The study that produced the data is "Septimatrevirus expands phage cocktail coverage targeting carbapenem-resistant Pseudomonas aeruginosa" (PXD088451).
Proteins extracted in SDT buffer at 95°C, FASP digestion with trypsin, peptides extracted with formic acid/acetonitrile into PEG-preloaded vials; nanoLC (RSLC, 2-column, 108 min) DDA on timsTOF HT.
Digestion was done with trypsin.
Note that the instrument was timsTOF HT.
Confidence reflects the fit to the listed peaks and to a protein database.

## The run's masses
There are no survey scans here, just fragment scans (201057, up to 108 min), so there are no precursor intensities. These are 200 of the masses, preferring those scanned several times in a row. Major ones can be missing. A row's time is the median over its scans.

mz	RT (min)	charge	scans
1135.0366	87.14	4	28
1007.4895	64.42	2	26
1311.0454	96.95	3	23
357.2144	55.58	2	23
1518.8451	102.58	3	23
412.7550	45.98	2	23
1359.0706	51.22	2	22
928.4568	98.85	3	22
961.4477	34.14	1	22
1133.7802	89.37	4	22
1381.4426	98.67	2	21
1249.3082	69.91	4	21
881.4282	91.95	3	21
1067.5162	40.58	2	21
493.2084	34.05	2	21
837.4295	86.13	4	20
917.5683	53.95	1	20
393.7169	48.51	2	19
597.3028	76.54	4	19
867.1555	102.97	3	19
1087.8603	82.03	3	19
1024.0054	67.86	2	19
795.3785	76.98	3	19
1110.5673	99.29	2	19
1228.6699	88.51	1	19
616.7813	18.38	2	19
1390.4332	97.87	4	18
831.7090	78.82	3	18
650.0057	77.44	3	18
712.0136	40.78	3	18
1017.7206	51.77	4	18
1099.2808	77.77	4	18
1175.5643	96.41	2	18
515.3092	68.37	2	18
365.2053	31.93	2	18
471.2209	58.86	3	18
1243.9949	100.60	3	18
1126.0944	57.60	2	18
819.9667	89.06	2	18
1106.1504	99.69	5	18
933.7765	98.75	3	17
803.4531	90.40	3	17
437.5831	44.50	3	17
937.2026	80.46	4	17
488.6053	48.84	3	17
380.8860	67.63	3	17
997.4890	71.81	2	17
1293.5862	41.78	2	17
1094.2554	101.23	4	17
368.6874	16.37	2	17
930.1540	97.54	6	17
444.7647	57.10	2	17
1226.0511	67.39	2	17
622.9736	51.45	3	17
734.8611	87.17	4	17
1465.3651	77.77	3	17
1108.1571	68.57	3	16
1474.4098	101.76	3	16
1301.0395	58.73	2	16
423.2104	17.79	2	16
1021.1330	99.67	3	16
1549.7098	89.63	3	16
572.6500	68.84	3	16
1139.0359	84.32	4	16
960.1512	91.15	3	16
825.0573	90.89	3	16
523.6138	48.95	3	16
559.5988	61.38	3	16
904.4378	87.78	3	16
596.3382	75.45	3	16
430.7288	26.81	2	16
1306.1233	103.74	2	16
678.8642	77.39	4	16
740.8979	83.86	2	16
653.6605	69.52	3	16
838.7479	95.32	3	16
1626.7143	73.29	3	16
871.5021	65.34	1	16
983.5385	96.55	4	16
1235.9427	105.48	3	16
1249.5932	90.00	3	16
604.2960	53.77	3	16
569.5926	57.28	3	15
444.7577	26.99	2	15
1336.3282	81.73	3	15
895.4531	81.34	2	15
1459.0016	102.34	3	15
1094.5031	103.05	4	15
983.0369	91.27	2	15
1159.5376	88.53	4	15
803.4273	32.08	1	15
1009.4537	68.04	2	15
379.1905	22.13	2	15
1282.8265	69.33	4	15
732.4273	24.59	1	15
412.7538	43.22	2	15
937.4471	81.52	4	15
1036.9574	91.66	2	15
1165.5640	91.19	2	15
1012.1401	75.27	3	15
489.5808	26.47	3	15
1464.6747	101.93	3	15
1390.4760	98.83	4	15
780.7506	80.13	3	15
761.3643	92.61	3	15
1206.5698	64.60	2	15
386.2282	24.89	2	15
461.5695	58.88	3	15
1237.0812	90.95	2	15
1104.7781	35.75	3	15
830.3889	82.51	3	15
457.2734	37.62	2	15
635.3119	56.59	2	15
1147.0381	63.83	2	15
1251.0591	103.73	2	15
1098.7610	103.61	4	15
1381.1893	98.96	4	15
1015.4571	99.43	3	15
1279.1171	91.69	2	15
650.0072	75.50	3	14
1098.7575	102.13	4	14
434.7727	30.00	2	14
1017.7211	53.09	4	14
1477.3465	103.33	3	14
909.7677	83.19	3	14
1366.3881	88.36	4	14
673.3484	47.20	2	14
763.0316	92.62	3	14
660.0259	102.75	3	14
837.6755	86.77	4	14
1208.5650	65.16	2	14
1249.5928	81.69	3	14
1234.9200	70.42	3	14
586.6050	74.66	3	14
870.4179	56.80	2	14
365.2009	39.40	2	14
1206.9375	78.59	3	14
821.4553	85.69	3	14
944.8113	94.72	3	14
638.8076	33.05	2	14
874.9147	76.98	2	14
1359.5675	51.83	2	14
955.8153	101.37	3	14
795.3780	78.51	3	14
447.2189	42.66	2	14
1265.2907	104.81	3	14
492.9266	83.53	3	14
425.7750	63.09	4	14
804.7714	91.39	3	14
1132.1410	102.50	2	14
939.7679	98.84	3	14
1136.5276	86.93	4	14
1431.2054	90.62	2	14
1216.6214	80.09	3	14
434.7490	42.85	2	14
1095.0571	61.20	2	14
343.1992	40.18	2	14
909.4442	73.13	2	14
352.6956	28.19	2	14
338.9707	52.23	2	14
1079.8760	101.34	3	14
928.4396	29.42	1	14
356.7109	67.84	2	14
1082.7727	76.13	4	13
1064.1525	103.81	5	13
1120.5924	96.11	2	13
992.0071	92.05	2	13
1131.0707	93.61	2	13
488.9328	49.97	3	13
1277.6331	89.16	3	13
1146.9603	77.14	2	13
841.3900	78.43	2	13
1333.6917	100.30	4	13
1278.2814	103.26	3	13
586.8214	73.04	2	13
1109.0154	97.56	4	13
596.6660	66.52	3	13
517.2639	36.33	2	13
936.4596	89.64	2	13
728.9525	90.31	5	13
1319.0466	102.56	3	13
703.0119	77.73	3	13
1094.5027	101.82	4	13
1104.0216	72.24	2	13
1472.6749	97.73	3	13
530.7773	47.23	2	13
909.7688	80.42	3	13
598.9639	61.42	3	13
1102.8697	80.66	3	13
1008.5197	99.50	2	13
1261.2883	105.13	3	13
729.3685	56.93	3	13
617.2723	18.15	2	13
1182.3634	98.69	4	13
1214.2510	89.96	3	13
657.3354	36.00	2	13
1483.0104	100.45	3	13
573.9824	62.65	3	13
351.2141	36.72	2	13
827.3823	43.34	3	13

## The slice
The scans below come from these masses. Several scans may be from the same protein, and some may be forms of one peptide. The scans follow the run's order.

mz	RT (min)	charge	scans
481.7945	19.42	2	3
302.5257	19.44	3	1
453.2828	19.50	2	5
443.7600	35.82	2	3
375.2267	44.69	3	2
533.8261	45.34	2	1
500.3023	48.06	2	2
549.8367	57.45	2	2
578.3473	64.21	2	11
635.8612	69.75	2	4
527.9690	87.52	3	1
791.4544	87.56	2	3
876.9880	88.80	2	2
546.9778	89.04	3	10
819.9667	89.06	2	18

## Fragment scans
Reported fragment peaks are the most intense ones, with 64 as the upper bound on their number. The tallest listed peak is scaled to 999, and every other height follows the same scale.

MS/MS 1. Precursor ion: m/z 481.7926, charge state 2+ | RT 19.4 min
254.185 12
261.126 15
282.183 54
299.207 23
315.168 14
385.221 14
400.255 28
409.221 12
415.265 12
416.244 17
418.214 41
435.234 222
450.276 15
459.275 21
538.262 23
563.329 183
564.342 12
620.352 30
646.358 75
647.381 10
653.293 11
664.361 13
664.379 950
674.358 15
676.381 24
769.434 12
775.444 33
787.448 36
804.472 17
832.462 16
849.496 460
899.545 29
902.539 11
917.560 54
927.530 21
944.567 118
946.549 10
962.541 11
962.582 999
Interpretation: LK(+57.02)TKPYR, probability 90%
Peak identities:
254.185 12 ?
261.126 15 ?
282.183 54 b2-NH3
299.207 23 b2
315.168 14 ?
385.221 14 ?
400.255 28 b3
409.221 12 ?
415.265 12 int K(+57.02)TK
416.244 17 y6-H2O++
418.214 41 ?
435.234 222 y3
450.276 15 ?
459.275 21 ?
538.262 23 ?
563.329 183 y4
564.342 12 ?
620.352 30 ?
646.358 75 ?
647.381 10 ?
653.293 11 ?
664.361 13 ?
664.379 950 y5
674.358 15 ?
676.381 24 ?
769.434 12 ?
775.444 33 ?
787.448 36 ?
804.472 17 ?
832.462 16 y6-NH3
849.496 460 y6
899.545 29 ?
902.539 11 ?
917.560 54 ?
927.530 21 ?
944.567 118 ?
946.549 10 ?
962.541 11 ?
962.582 999 precursor

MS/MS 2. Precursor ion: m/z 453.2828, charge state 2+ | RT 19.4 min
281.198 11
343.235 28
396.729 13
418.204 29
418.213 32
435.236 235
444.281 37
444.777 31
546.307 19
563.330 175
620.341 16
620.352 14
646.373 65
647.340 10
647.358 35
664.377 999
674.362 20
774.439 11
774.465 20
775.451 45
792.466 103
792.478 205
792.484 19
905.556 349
Against scan 1, this peptide measures about 57.02 Da lighter. The peaks in common include scan 1's y3, y4 and y5. Moved by the same mass: that scan's b3 to 343.24, y6 to 792.48.
Interpretation: LKTKPYR, probability 99%
Peak identities:
281.198 11 ?
343.235 28 b3
396.729 13 ?
418.204 29 ?
418.213 32 y3-NH3
435.236 235 y3
444.281 37 precursor-H2O++
444.777 31 ?
546.307 19 y4-NH3
563.330 175 y4
620.341 16 ?
620.352 14 ?
646.373 65 y5-H2O
647.340 10 ?
647.358 35 y5-NH3
664.377 999 y5
674.362 20 ?
774.439 11 ?
774.465 20 y6-H2O
775.451 45 y6-NH3
792.466 103 ?
792.478 205 y6
792.484 19 ?
905.556 349 precursor

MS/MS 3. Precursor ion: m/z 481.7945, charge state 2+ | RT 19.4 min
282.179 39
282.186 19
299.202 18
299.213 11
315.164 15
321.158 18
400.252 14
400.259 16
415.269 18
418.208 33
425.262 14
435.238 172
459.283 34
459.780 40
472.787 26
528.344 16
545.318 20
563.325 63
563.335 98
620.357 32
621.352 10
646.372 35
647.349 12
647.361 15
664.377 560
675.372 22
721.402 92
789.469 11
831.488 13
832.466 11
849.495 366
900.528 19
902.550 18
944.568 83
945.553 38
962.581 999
Same precursor as scan 1 and at about the same time. Recurring here: that scan's b2, b3, y3, y4, y5 and y6.
Interpretation: LK(+57.02)TKPYR, probability 90%
Peak identities:
282.179 39 b2-NH3
282.186 19 ?
299.202 18 ?
299.213 11 b2
315.164 15 ?
321.158 18 y2-NH3
400.252 14 b3
400.259 16 ?
415.269 18 int K(+57.02)TK
418.208 33 y3-NH3
425.262 14 ?
435.238 172 y3
459.283 34 ?
459.780 40 ?
472.787 26 precursor-H2O++
528.344 16 b4
545.318 20 y4-H2O
563.325 63 ?
563.335 98 y4
620.357 32 ?
621.352 10 ?
646.372 35 y5-H2O
647.349 12 y5-NH3
647.361 15 ?
664.377 560 y5
675.372 22 ?
721.402 92 ?
789.469 11 ?
831.488 13 y6-H2O
832.466 11 y6-NH3
849.495 366 y6
900.528 19 ?
902.550 18 ?
944.568 83 ?
945.553 38 ?
962.581 999 precursor

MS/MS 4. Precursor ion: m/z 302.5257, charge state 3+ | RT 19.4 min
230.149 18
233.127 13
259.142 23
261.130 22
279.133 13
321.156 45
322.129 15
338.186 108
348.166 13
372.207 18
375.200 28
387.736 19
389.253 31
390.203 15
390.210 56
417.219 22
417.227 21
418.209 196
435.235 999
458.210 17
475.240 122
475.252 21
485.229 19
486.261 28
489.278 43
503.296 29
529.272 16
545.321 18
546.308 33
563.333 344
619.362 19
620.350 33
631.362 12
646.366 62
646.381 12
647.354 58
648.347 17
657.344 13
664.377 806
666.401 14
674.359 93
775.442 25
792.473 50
Same neutral mass as scan 2, at another charge and at about the same time. Shared peaks include scan 2's y3, y4, y5 and y6.
Interpretation: LKTKPYR, probability 99%
Peak identities:
230.149 18 int KT
233.127 13 ?
259.142 23 ?
261.130 22 ?
279.133 13 ?
321.156 45 y2-NH3
322.129 15 ?
338.186 108 y2
348.166 13 ?
372.207 18 ?
375.200 28 ?
387.736 19 y6-H2O++
389.253 31 ?
390.203 15 ?
390.210 56 ?
417.219 22 ?
417.227 21 y3-H2O
418.209 196 y3-NH3
435.235 999 y3
458.210 17 ?
475.240 122 ?
475.252 21 ?
485.229 19 ?
486.261 28 ?
489.278 43 ?
503.296 29 ?
529.272 16 ?
545.321 18 y4-H2O
546.308 33 y4-NH3
563.333 344 y4
619.362 19 ?
620.350 33 ?
631.362 12 ?
646.366 62 y5-H2O
646.381 12 ?
647.354 58 y5-NH3
648.347 17 ?
657.344 13 ?
664.377 806 y5
666.401 14 ?
674.359 93 ?
775.442 25 y6-NH3
792.473 50 y6

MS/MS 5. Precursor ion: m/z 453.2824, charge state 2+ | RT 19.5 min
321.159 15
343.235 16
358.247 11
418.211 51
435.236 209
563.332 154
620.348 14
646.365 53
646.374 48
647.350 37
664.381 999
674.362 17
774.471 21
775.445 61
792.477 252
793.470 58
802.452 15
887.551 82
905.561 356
The same precursor as scan 2 and at about the same time. Shared peaks include that scan's b3, y3, y4, y5 and y6.
Interpretation: LKTKPYR, probability 99%
Peak identities:
321.159 15 y2-NH3
343.235 16 b3
358.247 11 int KTK
418.211 51 y3-NH3
435.236 209 y3
563.332 154 y4
620.348 14 ?
646.365 53 y5-H2O
646.374 48 ?
647.350 37 y5-NH3
664.381 999 y5
674.362 17 ?
774.471 21 y6-H2O
775.445 61 y6-NH3
792.477 252 y6
793.470 58 ?
802.452 15 ?
887.551 82 ?
905.561 356 precursor

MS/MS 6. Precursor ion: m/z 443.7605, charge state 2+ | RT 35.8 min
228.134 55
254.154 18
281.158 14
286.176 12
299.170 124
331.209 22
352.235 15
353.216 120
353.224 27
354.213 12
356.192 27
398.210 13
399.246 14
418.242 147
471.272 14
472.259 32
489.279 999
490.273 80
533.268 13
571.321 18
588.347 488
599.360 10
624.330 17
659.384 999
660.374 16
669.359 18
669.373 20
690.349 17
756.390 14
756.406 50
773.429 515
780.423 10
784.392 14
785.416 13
Interpretation: INAVASVGR, probability 99%
Peak identities:
228.134 55 b2
254.154 18 ?
281.158 14 b3-H2O
286.176 12 ?
299.170 124 b3
331.209 22 y3
352.235 15 ?
353.216 120 ?
353.224 27 ?
354.213 12 ?
356.192 27 int NAVA
398.210 13 ?
399.246 14 ?
418.242 147 y4
471.272 14 y5-H2O
472.259 32 ?
489.279 999 y5
490.273 80 ?
533.268 13 ?
571.321 18 y6-NH3
588.347 488 y6
599.360 10 ?
624.330 17 ?
659.384 999 y7
660.374 16 ?
669.359 18 ?
669.373 20 ?
690.349 17 ?
756.390 14 ?
756.406 50 y8-NH3
773.429 515 y8
780.423 10 ?
784.392 14 ?
785.416 13 ?

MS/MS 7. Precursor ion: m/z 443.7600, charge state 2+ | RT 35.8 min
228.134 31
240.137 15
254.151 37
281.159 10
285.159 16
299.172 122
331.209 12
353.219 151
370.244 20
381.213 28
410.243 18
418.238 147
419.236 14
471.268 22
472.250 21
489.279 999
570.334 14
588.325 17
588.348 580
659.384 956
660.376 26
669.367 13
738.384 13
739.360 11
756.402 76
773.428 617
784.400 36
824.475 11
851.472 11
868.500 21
The same precursor as scan 6 and at about the same time. The peaks in common include that scan's b2, b3, y3, y4, y5, y6, y7 and y8.
Interpretation: INAVASVGR, probability 99%
Peak identities:
228.134 31 b2
240.137 15 ?
254.151 37 ?
281.159 10 b3-H2O
285.159 16 ?
299.172 122 b3
331.209 12 y3
353.219 151 ?
370.244 20 ?
381.213 28 b4-NH3
410.243 18 ?
418.238 147 y4
419.236 14 ?
471.268 22 y5-H2O
472.250 21 y5-NH3
489.279 999 y5
570.334 14 y6-H2O
588.325 17 ?
588.348 580 y6
659.384 956 y7
660.376 26 ?
669.367 13 ?
738.384 13 ?
739.360 11 ?
756.402 76 y8-NH3
773.428 617 y8
784.400 36 ?
824.475 11 ?
851.472 11 ?
868.500 21 ?

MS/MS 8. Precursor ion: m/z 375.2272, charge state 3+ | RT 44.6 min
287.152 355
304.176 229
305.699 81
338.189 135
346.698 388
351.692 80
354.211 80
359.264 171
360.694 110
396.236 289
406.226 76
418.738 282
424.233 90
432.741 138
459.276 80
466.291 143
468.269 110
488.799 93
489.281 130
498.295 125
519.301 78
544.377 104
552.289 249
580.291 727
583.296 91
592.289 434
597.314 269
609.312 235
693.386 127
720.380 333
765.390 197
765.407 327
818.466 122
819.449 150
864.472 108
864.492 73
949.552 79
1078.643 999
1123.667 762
Interpretation: FRFEK(+57.02)VIK, probability 90%
Peak identities:
287.152 355 b2-NH3
304.176 229 b2
305.699 81 ?
338.189 135 ?
346.698 388 ?
351.692 80 ?
354.211 80 ?
359.264 171 y3
360.694 110 ?
396.236 289 ?
406.226 76 ?
418.738 282 ?
424.233 90 b6-NH3++
432.741 138 b6++
459.276 80 ?
466.291 143 ?
468.269 110 ?
488.799 93 y7++
489.281 130 b7++
498.295 125 ?
519.301 78 ?
544.377 104 y4
552.289 249 a4
580.291 727 b4
583.296 91 ?
592.289 434 ?
597.314 269 ?
609.312 235 ?
693.386 127 ?
720.380 333 ?
765.390 197 ?
765.407 327 b5
818.466 122 ?
819.449 150 ?
864.472 108 b6
864.492 73 ?
949.552 79 ?
1078.643 999 ?
1123.667 762 precursor

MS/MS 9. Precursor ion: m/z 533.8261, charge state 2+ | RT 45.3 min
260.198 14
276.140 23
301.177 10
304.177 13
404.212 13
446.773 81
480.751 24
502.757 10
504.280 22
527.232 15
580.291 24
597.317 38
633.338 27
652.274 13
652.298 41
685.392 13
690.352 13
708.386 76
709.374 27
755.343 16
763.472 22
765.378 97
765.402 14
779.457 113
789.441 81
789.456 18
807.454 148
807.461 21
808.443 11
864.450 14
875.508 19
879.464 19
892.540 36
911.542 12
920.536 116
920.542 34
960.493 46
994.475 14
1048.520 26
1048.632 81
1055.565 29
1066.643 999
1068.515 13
Against scan 8, this peptide measures about 57.02 Da lighter. The peaks in common include scan 8's b2 and b4. Moved by the same mass: that scan's b5 to 708.39, b6 to 807.45.
Interpretation: FRFEKVIK, probability 75%
Peak identities:
260.198 14 y2
276.140 23 ?
301.177 10 ?
304.177 13 b2
404.212 13 ?
446.773 81 ?
480.751 24 ?
502.757 10 ?
504.280 22 ?
527.232 15 ?
580.291 24 b4
597.317 38 ?
633.338 27 ?
652.274 13 ?
652.298 41 ?
685.392 13 ?
690.352 13 ?
708.386 76 b5
709.374 27 ?
755.343 16 ?
763.472 22 y6
765.378 97 ?
765.402 14 ?
779.457 113 a6
789.441 81 b6-H2O
789.456 18 ?
807.454 148 b6
807.461 21 ?
808.443 11 ?
864.450 14 ?
875.508 19 ?
879.464 19 ?
892.540 36 a7
911.542 12 ?
920.536 116 b7
920.542 34 ?
960.493 46 ?
994.475 14 ?
1048.520 26 ?
1048.632 81 ?
1055.565 29 ?
1066.643 999 precursor
1068.515 13 ?

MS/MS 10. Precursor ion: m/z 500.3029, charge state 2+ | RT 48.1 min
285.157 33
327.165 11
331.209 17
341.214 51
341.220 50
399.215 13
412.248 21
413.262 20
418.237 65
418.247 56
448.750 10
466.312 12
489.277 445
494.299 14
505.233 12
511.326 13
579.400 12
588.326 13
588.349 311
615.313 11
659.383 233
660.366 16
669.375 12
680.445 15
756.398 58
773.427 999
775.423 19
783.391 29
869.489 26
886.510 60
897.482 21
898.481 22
Against scan 6, this peptide measures about 113.08 Da heavier. The peaks in common include that scan's y3, y4, y5, y6, y7 and y8. Shifted by that mass: scan 6's b2 to 341.22 (b3 here), b3 to 412.25 (b4 here).
Interpretation: LINAVASVGR, probability 99%
Peak identities:
285.157 33 int NAV
327.165 11 ?
331.209 17 y3
341.214 51 ?
341.220 50 b3
399.215 13 ?
412.248 21 b4
413.262 20 ?
418.237 65 y4
418.247 56 ?
448.750 10 ?
466.312 12 ?
489.277 445 y5
494.299 14 b5-NH3
505.233 12 ?
511.326 13 b5
579.400 12 ?
588.326 13 ?
588.349 311 y6
615.313 11 ?
659.383 233 y7
660.366 16 ?
669.375 12 ?
680.445 15 ?
756.398 58 y8-NH3
773.427 999 y8
775.423 19 ?
783.391 29 ?
869.489 26 y9-NH3
886.510 60 y9
897.482 21 ?
898.481 22 ?

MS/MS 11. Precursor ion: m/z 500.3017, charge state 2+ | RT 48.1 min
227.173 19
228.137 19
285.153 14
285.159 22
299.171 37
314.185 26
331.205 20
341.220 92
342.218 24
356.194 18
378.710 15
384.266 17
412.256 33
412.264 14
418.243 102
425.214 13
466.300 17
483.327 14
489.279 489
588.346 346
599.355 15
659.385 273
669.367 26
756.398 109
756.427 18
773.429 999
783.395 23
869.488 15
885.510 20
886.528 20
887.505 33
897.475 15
Same precursor as scan 10 and at about the same time. Recurring here: that scan's b3, b4, y3, y4, y5, y6, y7 and y8.
Interpretation: LINAVASVGR, probability 99%
Peak identities:
227.173 19 b2
228.137 19 ?
285.153 14 ?
285.159 22 int NAV
299.171 37 int INA
314.185 26 y3-NH3
331.205 20 y3
341.220 92 b3
342.218 24 ?
356.194 18 int NAVA
378.710 15 y8-NH3++
384.266 17 ?
412.256 33 b4
412.264 14 ?
418.243 102 y4
425.214 13 ?
466.300 17 ?
483.327 14 ?
489.279 489 y5
588.346 346 y6
599.355 15 ?
659.385 273 y7
669.367 26 ?
756.398 109 y8-NH3
756.427 18 ?
773.429 999 y8
783.395 23 ?
869.488 15 y9-NH3
885.510 20 ?
886.528 20 ?
887.505 33 ?
897.475 15 ?

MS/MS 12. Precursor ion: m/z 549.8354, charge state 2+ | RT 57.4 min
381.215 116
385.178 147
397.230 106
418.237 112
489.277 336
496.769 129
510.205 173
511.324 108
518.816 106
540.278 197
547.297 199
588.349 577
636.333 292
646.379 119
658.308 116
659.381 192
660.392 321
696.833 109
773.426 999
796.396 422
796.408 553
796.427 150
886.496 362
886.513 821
Compared with scan 10, the neutral mass is about 99.07 Da heavier. Shared peaks include scan 10's y4, y5, y6, y7, y8 and y9. Moved by the same mass: scan 10's b4 to 511.32 (b5 here).
Interpretation: VLINAVASVGR, probability 99%
Peak identities:
381.215 116 ?
385.178 147 ?
397.230 106 ?
418.237 112 y4
489.277 336 y5
496.769 129 ?
510.205 173 ?
511.324 108 b5
518.816 106 ?
540.278 197 ?
547.297 199 ?
588.349 577 y6
636.333 292 ?
646.379 119 ?
658.308 116 ?
659.381 192 y7
660.392 321 ?
696.833 109 ?
773.426 999 y8
796.396 422 ?
796.408 553 ?
796.427 150 ?
886.496 362 ?
886.513 821 y9

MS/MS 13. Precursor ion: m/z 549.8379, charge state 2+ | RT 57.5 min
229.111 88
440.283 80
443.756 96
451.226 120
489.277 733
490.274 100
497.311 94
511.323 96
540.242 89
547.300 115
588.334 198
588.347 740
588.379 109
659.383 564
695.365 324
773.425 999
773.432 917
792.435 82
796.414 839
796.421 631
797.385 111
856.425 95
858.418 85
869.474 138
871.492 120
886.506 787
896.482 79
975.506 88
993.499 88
The same precursor as scan 12 and at about the same time. Recurring here: that scan's b5, y5, y6, y7, y8 and y9.
Interpretation: VLINAVASVGR, probability 99%
Peak identities:
229.111 88 ?
440.283 80 b4
443.756 96 y9++
451.226 120 ?
489.277 733 y5
490.274 100 ?
497.311 94 ?
511.323 96 b5
540.242 89 ?
547.300 115 ?
588.334 198 ?
588.347 740 y6
588.379 109 ?
659.383 564 y7
695.365 324 ?
773.425 999 y8
773.432 917 ?
792.435 82 ?
796.414 839 ?
796.421 631 ?
797.385 111 ?
856.425 95 ?
858.418 85 ?
869.474 138 y9-NH3
871.492 120 ?
886.506 787 y9
896.482 79 ?
975.506 88 ?
993.499 88 ?

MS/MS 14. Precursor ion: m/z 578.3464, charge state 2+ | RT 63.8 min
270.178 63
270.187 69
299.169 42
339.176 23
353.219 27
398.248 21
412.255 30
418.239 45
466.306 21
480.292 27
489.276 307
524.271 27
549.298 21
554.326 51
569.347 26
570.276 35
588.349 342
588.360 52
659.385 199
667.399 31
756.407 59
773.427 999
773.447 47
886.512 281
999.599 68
Compared with scan 13, the neutral mass is about 57.02 Da heavier. Recurring here: scan 13's y5, y6, y7, y8 and y9.
Interpretation: GVLINAVASVGR, probability 99%
Peak identities:
270.178 63 b3
270.187 69 ?
299.169 42 int INA
339.176 23 ?
353.219 27 ?
398.248 21 ?
412.255 30 int LINA
418.239 45 y4
466.306 21 ?
480.292 27 ?
489.276 307 y5
524.271 27 ?
549.298 21 ?
554.326 51 ?
569.347 26 precursor-H2O++
570.276 35 ?
588.349 342 y6
588.360 52 ?
659.385 199 y7
667.399 31 ?
756.407 59 y8-NH3
773.427 999 y8
773.447 47 ?
886.512 281 y9
999.599 68 y10

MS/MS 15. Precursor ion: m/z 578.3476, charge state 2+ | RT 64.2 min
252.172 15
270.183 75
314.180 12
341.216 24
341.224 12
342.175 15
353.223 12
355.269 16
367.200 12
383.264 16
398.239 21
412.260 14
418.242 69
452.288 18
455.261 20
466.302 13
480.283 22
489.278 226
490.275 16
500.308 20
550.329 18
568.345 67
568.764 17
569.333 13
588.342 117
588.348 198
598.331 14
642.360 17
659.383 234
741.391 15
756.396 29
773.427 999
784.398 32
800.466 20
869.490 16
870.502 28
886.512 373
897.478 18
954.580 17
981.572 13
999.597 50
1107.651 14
The same precursor as scan 14 and at about the same time. Recurring here: scan 14's b3, y4, y5, y6, y7, y8, y9 and y10.
Interpretation: GVLINAVASVGR, probability 99%
Peak identities:
252.172 15 b3-H2O
270.183 75 b3
314.180 12 y3-NH3
341.216 24 int LIN
341.224 12 ?
342.175 15 ?
353.223 12 ?
355.269 16 a4
367.200 12 ?
383.264 16 b4
398.239 21 int INAV
412.260 14 ?
418.242 69 y4
452.288 18 ?
455.261 20 ?
466.302 13 ?
480.283 22 b5-NH3
489.278 226 y5
490.275 16 ?
500.308 20 y10++
550.329 18 b6-H2O
568.345 67 b6
568.764 17 ?
569.333 13 precursor-H2O++
588.342 117 ?
588.348 198 y6
598.331 14 ?
642.360 17 y7-NH3
659.383 234 y7
741.391 15 ?
756.396 29 y8-NH3
773.427 999 y8
784.398 32 ?
800.466 20 ?
869.490 16 y9-NH3
870.502 28 ?
886.512 373 y9
897.478 18 ?
954.580 17 ?
981.572 13 b11
999.597 50 y10
1107.651 14 ?

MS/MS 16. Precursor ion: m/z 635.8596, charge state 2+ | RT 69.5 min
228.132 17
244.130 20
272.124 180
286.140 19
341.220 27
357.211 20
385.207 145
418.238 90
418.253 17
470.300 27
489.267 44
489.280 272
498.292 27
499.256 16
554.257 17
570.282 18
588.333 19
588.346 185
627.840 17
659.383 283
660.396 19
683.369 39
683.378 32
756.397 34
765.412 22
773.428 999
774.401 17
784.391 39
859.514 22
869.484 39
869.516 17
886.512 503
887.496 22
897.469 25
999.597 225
Against scan 15, the neutral mass is about 115.02 Da heavier. Recurring here: that scan's y4, y5, y6, y7, y8, y9 and y10. Moved by the same mass: that scan's b3 to 385.21 (b4 here), b4 to 498.29 (b5 here), b6 to 683.37 (b7 here).
Interpretation: DGVLINAVASVGR, probability 99%
Peak identities:
228.132 17 int IN
244.130 20 a3
272.124 180 b3
286.140 19 ?
341.220 27 int LIN
357.211 20 a4
385.207 145 b4
418.238 90 y4
418.253 17 ?
470.300 27 a5
489.267 44 ?
489.280 272 y5
498.292 27 b5
499.256 16 ?
554.257 17 ?
570.282 18 ?
588.333 19 ?
588.346 185 y6
627.840 17 ?
659.383 283 y7
660.396 19 ?
683.369 39 b7
683.378 32 ?
756.397 34 y8-NH3
765.412 22 b8-NH3
773.428 999 y8
774.401 17 ?
784.391 39 ?
859.514 22 ?
869.484 39 y9-NH3
869.516 17 ?
886.512 503 y9
887.496 22 ?
897.469 25 ?
999.597 225 y10

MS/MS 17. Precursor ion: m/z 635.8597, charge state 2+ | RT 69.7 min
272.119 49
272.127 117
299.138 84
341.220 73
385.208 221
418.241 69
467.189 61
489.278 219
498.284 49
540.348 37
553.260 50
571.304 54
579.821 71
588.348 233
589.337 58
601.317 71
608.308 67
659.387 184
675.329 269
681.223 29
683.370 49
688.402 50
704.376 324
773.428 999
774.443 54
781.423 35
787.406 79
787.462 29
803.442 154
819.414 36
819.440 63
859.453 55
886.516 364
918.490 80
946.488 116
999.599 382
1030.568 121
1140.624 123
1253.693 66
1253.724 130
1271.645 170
The same precursor as scan 16 and at about the same time. The peaks in common include scan 16's b7, y4, y5, y6, y7, y8, y9 and y10.
Interpretation: DGVLINAVASVGR, probability 99%
Peak identities:
272.119 49 ?
272.127 117 b3
299.138 84 ?
341.220 73 int LIN
385.208 221 b4
418.241 69 y4
467.189 61 ?
489.278 219 y5
498.284 49 b5
540.348 37 ?
553.260 50 ?
571.304 54 ?
579.821 71 ?
588.348 233 y6
589.337 58 ?
601.317 71 ?
608.308 67 ?
659.387 184 y7
675.329 269 ?
681.223 29 ?
683.370 49 b7
688.402 50 ?
704.376 324 ?
773.428 999 y8
774.443 54 ?
781.423 35 ?
787.406 79 ?
787.462 29 ?
803.442 154 ?
819.414 36 ?
819.440 63 ?
859.453 55 ?
886.516 364 y9
918.490 80 ?
946.488 116 ?
999.599 382 y10
1030.568 121 ?
1140.624 123 ?
1253.693 66 ?
1253.724 130 ?
1271.645 170 ?

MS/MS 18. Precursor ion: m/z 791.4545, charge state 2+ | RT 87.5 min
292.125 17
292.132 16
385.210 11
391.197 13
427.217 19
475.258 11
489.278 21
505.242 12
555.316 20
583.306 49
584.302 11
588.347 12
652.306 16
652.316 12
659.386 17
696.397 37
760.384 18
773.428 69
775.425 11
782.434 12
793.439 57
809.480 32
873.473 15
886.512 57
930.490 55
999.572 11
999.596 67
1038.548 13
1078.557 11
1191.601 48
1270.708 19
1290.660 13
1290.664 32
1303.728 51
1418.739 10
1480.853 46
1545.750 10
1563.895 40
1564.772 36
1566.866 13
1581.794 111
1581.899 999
Against scan 17, this peptide measures about 311.19 Da heavier. Shared peaks include that scan's y5, y6, y7, y8, y9 and y10. Moved by the same mass: that scan's b3 to 583.31 (b6 here), b4 to 696.40 (b7 here), b5 to 809.48 (b8 here).
Interpretation: TPIDGVLINAVASVGR, probability 99%
Peak identities:
292.125 17 ?
292.132 16 ?
385.210 11 int IDGV
391.197 13 ?
427.217 19 b4
475.258 11 ?
489.278 21 y5
505.242 12 ?
555.316 20 a6
583.306 49 b6
584.302 11 ?
588.347 12 y6
652.306 16 ?
652.316 12 ?
659.386 17 y7
696.397 37 b7
760.384 18 ?
773.428 69 y8
775.425 11 ?
782.434 12 ?
793.439 57 ?
809.480 32 b8
873.473 15 ?
886.512 57 y9
930.490 55 ?
999.572 11 ?
999.596 67 y10
1038.548 13 ?
1078.557 11 ?
1191.601 48 ?
1270.708 19 y13
1290.660 13 ?
1290.664 32 ?
1303.728 51 ?
1418.739 10 ?
1480.853 46 y15
1545.750 10 ?
1563.895 40 ?
1564.772 36 ?
1566.866 13 ?
1581.794 111 ?
1581.899 999 precursor

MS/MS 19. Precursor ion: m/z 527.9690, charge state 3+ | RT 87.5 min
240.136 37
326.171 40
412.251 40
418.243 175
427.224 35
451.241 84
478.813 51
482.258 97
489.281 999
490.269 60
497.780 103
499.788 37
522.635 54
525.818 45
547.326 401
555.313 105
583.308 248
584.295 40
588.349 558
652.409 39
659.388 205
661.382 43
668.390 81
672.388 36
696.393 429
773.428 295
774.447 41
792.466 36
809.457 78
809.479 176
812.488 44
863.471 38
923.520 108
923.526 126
Same neutral mass as scan 18, at another charge and at about the same time. Recurring here: scan 18's b4, b6, b7, b8, y5, y6, y7 and y8.
Interpretation: TPIDGVLINAVASVGR, probability 98%
Peak identities:
240.136 37 ?
326.171 40 int PID
412.251 40 ?
418.243 175 y4
427.224 35 b4
451.241 84 ?
478.813 51 ?
482.258 97 ?
489.281 999 y5
490.269 60 ?
497.780 103 ?
499.788 37 ?
522.635 54 ?
525.818 45 ?
547.326 401 ?
555.313 105 a6
583.308 248 b6
584.295 40 ?
588.349 558 y6
652.409 39 ?
659.388 205 y7
661.382 43 ?
668.390 81 ?
672.388 36 ?
696.393 429 b7
773.428 295 y8
774.447 41 ?
792.466 36 ?
809.457 78 ?
809.479 176 b8
812.488 44 ?
863.471 38 ?
923.520 108 b9
923.526 126 ?

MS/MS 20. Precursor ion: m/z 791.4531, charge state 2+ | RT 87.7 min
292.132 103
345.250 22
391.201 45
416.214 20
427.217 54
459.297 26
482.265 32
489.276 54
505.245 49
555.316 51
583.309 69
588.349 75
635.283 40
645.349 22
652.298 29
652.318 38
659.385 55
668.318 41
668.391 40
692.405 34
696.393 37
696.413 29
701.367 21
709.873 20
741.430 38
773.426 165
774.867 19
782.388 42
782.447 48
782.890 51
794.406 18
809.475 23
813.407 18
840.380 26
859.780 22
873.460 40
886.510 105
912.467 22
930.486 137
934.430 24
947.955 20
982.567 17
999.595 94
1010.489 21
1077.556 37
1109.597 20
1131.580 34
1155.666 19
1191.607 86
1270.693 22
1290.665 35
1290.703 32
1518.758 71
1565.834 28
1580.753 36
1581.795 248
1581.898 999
Same precursor as scan 18 and at about the same time. Shared peaks include scan 18's b8, y5, y6, y7, y8, y9, y10 and y13.
Interpretation: TPIDGVLINAVASVGR, probability 99%
Peak identities:
292.132 103 ?
345.250 22 ?
391.201 45 ?
416.214 20 ?
427.217 54 b4
459.297 26 ?
482.265 32 ?
489.276 54 y5
505.245 49 ?
555.316 51 a6
583.309 69 b6
588.349 75 y6
635.283 40 ?
645.349 22 ?
652.298 29 ?
652.318 38 ?
659.385 55 y7
668.318 41 ?
668.391 40 ?
692.405 34 y14++
696.393 37 b7
696.413 29 ?
701.367 21 ?
709.873 20 ?
741.430 38 ?
773.426 165 y8
774.867 19 ?
782.388 42 ?
782.447 48 precursor-H2O++
782.890 51 ?
794.406 18 ?
809.475 23 b8
813.407 18 ?
840.380 26 ?
859.780 22 ?
873.460 40 ?
886.510 105 y9
912.467 22 ?
930.486 137 ?
934.430 24 ?
947.955 20 ?
982.567 17 y10-NH3
999.595 94 y10
1010.489 21 ?
1077.556 37 ?
1109.597 20 ?
1131.580 34 ?
1155.666 19 y12
1191.607 86 ?
1270.693 22 y13
1290.665 35 ?
1290.703 32 ?
1518.758 71 ?
1565.834 28 ?
1580.753 36 ?
1581.795 248 ?
1581.898 999 precursor

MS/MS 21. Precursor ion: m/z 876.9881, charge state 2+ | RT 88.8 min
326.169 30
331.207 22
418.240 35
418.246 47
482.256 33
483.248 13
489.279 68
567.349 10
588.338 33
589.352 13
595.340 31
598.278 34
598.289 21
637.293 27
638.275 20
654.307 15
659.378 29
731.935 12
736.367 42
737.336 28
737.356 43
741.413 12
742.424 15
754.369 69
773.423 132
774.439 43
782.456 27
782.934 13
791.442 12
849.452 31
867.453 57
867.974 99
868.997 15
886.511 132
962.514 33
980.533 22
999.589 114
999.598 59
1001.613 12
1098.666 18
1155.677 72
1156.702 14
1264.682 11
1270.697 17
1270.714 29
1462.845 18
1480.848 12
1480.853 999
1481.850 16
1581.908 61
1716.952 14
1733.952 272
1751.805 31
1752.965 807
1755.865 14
Against scan 18, this peptide measures about 171.07 Da heavier. Recurring here: scan 18's y5, y6, y7, y8, y9, y10, y13 and y15. Moved by the same mass: that scan's b4 to 598.28 (b6 here), b6 to 754.37 (b8 here), b7 to 867.45 (b9 here), b8 to 980.53 (b10 here).
Interpretation: NGTPIDGVLINAVASVGR, probability 99%
Peak identities:
326.169 30 int PID
331.207 22 y3
418.240 35 y4
418.246 47 ?
482.256 33 int PIDGV
483.248 13 b5
489.279 68 y5
567.349 10 ?
588.338 33 y6
589.352 13 ?
595.340 31 int PIDGVL
598.278 34 b6
598.289 21 ?
637.293 27 b7-H2O
638.275 20 b7-NH3
654.307 15 ?
659.378 29 y7
731.935 12 y15-H2O++
736.367 42 b8-H2O
737.336 28 ?
737.356 43 b8-NH3
741.413 12 ?
742.424 15 ?
754.369 69 b8
773.423 132 y8
774.439 43 ?
782.456 27 y16-H2O++
782.934 13 y16-NH3++
791.442 12 y16++
849.452 31 b9-H2O
867.453 57 b9
867.974 99 precursor-H2O++
868.997 15 ?
886.511 132 y9
962.514 33 b10-H2O
980.533 22 b10
999.589 114 ?
999.598 59 y10
1001.613 12 ?
1098.666 18 y11
1155.677 72 y12
1156.702 14 ?
1264.682 11 b13
1270.697 17 ?
1270.714 29 y13
1462.845 18 y15-H2O
1480.848 12 y15
1480.853 999 ?
1481.850 16 y15 iso1
1581.908 61 y16
1716.952 14 ?
1733.952 272 ?
1751.805 31 ?
1752.965 807 ?
1755.865 14 ?

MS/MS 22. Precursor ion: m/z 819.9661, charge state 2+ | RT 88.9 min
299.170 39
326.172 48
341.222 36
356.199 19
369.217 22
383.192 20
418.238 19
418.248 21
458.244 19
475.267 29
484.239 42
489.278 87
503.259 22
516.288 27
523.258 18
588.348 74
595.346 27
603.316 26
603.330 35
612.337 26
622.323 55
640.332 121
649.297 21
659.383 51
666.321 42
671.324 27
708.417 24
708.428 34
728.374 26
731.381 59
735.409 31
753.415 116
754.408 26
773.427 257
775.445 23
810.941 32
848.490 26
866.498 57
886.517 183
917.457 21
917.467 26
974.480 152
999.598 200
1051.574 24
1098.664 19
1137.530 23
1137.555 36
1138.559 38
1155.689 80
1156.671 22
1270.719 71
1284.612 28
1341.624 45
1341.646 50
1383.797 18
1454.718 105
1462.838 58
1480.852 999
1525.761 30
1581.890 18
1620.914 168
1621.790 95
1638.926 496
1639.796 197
Compared with scan 18, this peptide measures about 57.02 Da heavier. Shared peaks include scan 18's y5, y6, y7, y8, y9, y10, y13 and y15. Shifted by that mass: that scan's b4 to 484.24 (b5 here), b6 to 640.33 (b7 here), b7 to 753.42 (b8 here), b8 to 866.50 (b9 here).
Interpretation: GTPIDGVLINAVASVGR, probability 99%
Peak identities:
299.170 39 int INA
326.172 48 int PID
341.222 36 a4
356.199 19 ?
369.217 22 b4
383.192 20 int PIDG
418.238 19 y4
418.248 21 ?
458.244 19 ?
475.267 29 ?
484.239 42 b5
489.278 87 y5
503.259 22 ?
516.288 27 ?
523.258 18 b6-H2O
588.348 74 y6
595.346 27 int PIDGVL
603.316 26 ?
603.330 35 ?
612.337 26 a7
622.323 55 b7-H2O
640.332 121 b7
649.297 21 ?
659.383 51 y7
666.321 42 ?
671.324 27 ?
708.417 24 ?
708.428 34 ?
728.374 26 ?
731.381 59 ?
735.409 31 b8-H2O
753.415 116 b8
754.408 26 ?
773.427 257 y8
775.445 23 ?
810.941 32 ?
848.490 26 b9-H2O
866.498 57 b9
886.517 183 y9
917.457 21 ?
917.467 26 ?
974.480 152 ?
999.598 200 y10
1051.574 24 b11
1098.664 19 y11
1137.530 23 ?
1137.555 36 ?
1138.559 38 ?
1155.689 80 y12
1156.671 22 ?
1270.719 71 y13
1284.612 28 ?
1341.624 45 ?
1341.646 50 ?
1383.797 18 y14
1454.718 105 ?
1462.838 58 y15-H2O
1480.852 999 y15
1525.761 30 ?
1581.890 18 y16
1620.914 168 ?
1621.790 95 ?
1638.926 496 precursor
1639.796 197 ?

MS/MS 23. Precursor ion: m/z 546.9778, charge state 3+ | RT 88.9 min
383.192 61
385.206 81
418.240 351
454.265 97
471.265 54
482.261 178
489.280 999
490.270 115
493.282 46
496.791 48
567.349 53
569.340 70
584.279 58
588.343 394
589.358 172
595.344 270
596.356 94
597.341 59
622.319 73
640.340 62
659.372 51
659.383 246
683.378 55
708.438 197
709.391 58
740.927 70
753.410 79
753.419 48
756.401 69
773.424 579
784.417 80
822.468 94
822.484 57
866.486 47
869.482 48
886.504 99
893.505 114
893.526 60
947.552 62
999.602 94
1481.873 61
The same neutral mass as scan 22, at another charge and at about the same time. Recurring here: scan 22's b9, y4, y5, y6, y7, y8, y9 and y10.
Interpretation: GTPIDGVLINAVASVGR, probability 99%
Peak identities:
383.192 61 int PIDG
385.206 81 int IDGV
418.240 351 y4
454.265 97 ?
471.265 54 y5-H2O
482.261 178 int PIDGV
489.280 999 y5
490.270 115 ?
493.282 46 ?
496.791 48 ?
567.349 53 ?
569.340 70 y12-H2O++
584.279 58 ?
588.343 394 y6
589.358 172 ?
595.344 270 int PIDGVL
596.356 94 ?
597.341 59 ?
622.319 73 b7-H2O
640.340 62 b7
659.372 51 ?
659.383 246 y7
683.378 55 ?
708.438 197 ?
709.391 58 ?
740.927 70 y15++
753.410 79 b8
753.419 48 ?
756.401 69 y8-NH3
773.424 579 y8
784.417 80 ?
822.468 94 ?
822.484 57 ?
866.486 47 b9
869.482 48 y9-NH3
886.504 99 y9
893.505 114 ?
893.526 60 ?
947.552 62 ?
999.602 94 y10
1481.873 61 ?

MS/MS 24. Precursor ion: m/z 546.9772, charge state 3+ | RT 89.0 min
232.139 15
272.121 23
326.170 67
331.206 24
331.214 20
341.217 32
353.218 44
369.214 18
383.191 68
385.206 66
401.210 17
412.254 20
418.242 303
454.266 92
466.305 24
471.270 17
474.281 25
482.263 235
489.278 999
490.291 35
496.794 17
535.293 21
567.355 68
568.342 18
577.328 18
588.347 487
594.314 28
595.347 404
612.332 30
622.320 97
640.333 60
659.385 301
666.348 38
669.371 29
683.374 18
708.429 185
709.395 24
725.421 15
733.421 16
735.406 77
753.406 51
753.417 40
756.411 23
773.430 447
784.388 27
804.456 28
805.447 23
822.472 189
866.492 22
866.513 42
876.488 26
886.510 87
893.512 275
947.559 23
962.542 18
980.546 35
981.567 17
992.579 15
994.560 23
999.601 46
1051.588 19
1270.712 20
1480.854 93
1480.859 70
Same precursor as scan 23 and at about the same time. Shared peaks include that scan's b9, y4, y5, y6, y7, y8, y9 and y10.
Interpretation: GTPIDGVLINAVASVGR, probability 99%
Peak identities:
232.139 15 y2
272.121 23 ?
326.170 67 int PID
331.206 24 y3
331.214 20 ?
341.217 32 a4
353.218 44 ?
369.214 18 b4
383.191 68 int PIDG
385.206 66 int IDGV
401.210 17 y4-NH3
412.254 20 int LINA
418.242 303 y4
454.266 92 ?
466.305 24 ?
471.270 17 y5-H2O
474.281 25 ?
482.263 235 int PIDGV
489.278 999 y5
490.291 35 ?
496.794 17 ?
535.293 21 ?
567.355 68 ?
568.342 18 ?
577.328 18 ?
588.347 487 y6
594.314 28 ?
595.347 404 int PIDGVL
612.332 30 ?
622.320 97 b7-H2O
640.333 60 b7
659.385 301 y7
666.348 38 ?
669.371 29 ?
683.374 18 ?
708.429 185 ?
709.395 24 ?
725.421 15 a8
733.421 16 ?
735.406 77 b8-H2O
753.406 51 ?
753.417 40 b8
756.411 23 y8-NH3
773.430 447 y8
784.388 27 ?
804.456 28 ?
805.447 23 ?
822.472 189 ?
866.492 22 b9
866.513 42 ?
876.488 26 ?
886.510 87 y9
893.512 275 ?
947.559 23 ?
962.542 18 b10-H2O
980.546 35 b10
981.567 17 ?
992.579 15 ?
994.560 23 ?
999.601 46 y10
1051.588 19 b11
1270.712 20 y13
1480.854 93 y15
1480.859 70 ?

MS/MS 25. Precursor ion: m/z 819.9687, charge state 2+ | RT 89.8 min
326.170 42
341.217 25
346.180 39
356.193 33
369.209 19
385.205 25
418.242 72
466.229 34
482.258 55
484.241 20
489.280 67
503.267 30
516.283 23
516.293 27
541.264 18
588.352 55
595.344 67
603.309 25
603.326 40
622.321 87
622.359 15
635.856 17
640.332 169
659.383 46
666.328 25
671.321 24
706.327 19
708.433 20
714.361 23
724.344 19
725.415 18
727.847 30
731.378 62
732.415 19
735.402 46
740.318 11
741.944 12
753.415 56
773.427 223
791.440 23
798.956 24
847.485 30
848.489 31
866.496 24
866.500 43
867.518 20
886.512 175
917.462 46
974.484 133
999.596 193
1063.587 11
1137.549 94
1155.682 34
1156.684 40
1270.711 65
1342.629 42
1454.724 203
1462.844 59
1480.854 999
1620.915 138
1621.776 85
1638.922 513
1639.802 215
Same precursor as scan 22. The peaks in common include that scan's y6, y7, y8, y9, y10, y12, y13 and y15.
Interpretation: GTPIDGVLINAVASVGR, probability 99%
Peak identities:
326.170 42 int PID
341.217 25 a4
346.180 39 ?
356.193 33 int NAVA
369.209 19 b4
385.205 25 ?
418.242 72 y4
466.229 34 b5-H2O
482.258 55 int PIDGV
484.241 20 b5
489.280 67 y5
503.267 30 ?
516.283 23 ?
516.293 27 ?
541.264 18 b6
588.352 55 y6
595.344 67 int PIDGVL
603.309 25 ?
603.326 40 ?
622.321 87 b7-H2O
622.359 15 ?
635.856 17 y13++
640.332 169 b7
659.383 46 y7
666.328 25 ?
671.321 24 ?
706.327 19 ?
708.433 20 ?
714.361 23 ?
724.344 19 ?
725.415 18 ?
727.847 30 ?
731.378 62 ?
732.415 19 y15-NH3++
735.402 46 b8-H2O
740.318 11 ?
741.944 12 ?
753.415 56 b8
773.427 223 y8
791.440 23 ?
798.956 24 ?
847.485 30 ?
848.489 31 b9-H2O
866.496 24 ?
866.500 43 b9
867.518 20 ?
886.512 175 y9
917.462 46 ?
974.484 133 ?
999.596 193 y10
1063.587 11 ?
1137.549 94 ?
1155.682 34 y12
1156.684 40 y12 iso1
1270.711 65 y13
1342.629 42 ?
1454.724 203 ?
1462.844 59 y15-H2O
1480.854 999 y15
1620.915 138 ?
1621.776 85 ?
1638.922 513 precursor
1639.802 215 ?

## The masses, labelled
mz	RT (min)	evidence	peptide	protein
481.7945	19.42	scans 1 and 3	LK(+57.02)TKPYR	Tail fiber protein (A0A6M4B9N9)
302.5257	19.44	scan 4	LKTKPYR	Tail fiber protein (A0A6M4B9N9)
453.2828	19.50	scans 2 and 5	LKTKPYR	Tail fiber protein (A0A6M4B9N9)
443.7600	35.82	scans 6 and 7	INAVASVGR	Tail fiber protein (A0A6M4B9N9)
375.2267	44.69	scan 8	FRFEK(+57.02)VIK	Tail fiber protein (A0A6M4B9N9)
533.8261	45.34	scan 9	FRFEKVIK (uncertain)	Tail fiber protein (A0A6M4B9N9), if the peptide is right
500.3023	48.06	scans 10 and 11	LINAVASVGR	Tail fiber protein (A0A6M4B9N9)
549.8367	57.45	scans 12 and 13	VLINAVASVGR	Tail fiber protein (A0A6M4B9N9)
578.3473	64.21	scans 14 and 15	GVLINAVASVGR	Tail fiber protein (A0A6M4B9N9)
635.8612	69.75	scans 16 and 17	DGVLINAVASVGR	Tail fiber protein (A0A6M4B9N9)
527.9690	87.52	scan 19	TPIDGVLINAVASVGR	Tail fiber protein (A0A6M4B9N9)
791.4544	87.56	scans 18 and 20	TPIDGVLINAVASVGR	Tail fiber protein (A0A6M4B9N9)
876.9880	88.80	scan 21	NGTPIDGVLINAVASVGR	Tail fiber protein (A0A6M4B9N9)
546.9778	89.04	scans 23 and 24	GTPIDGVLINAVASVGR	Tail fiber protein (A0A6M4B9N9)
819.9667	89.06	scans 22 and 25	GTPIDGVLINAVASVGR	Tail fiber protein (A0A6M4B9N9)

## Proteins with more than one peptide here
- Scans 1, 2, 3, 4, 5, 6, 7, 8, 10, 11, 12, 13, 14, 15, 16, 17, 18, 19, 20, 21, 22, 23, 24 and 25: 10 peptides of Tail fiber protein (A0A6M4B9N9, Pseudomonas phage Epa15). These scans cover residues 114-146 of its 150 residues. Scan 9 may belong here too.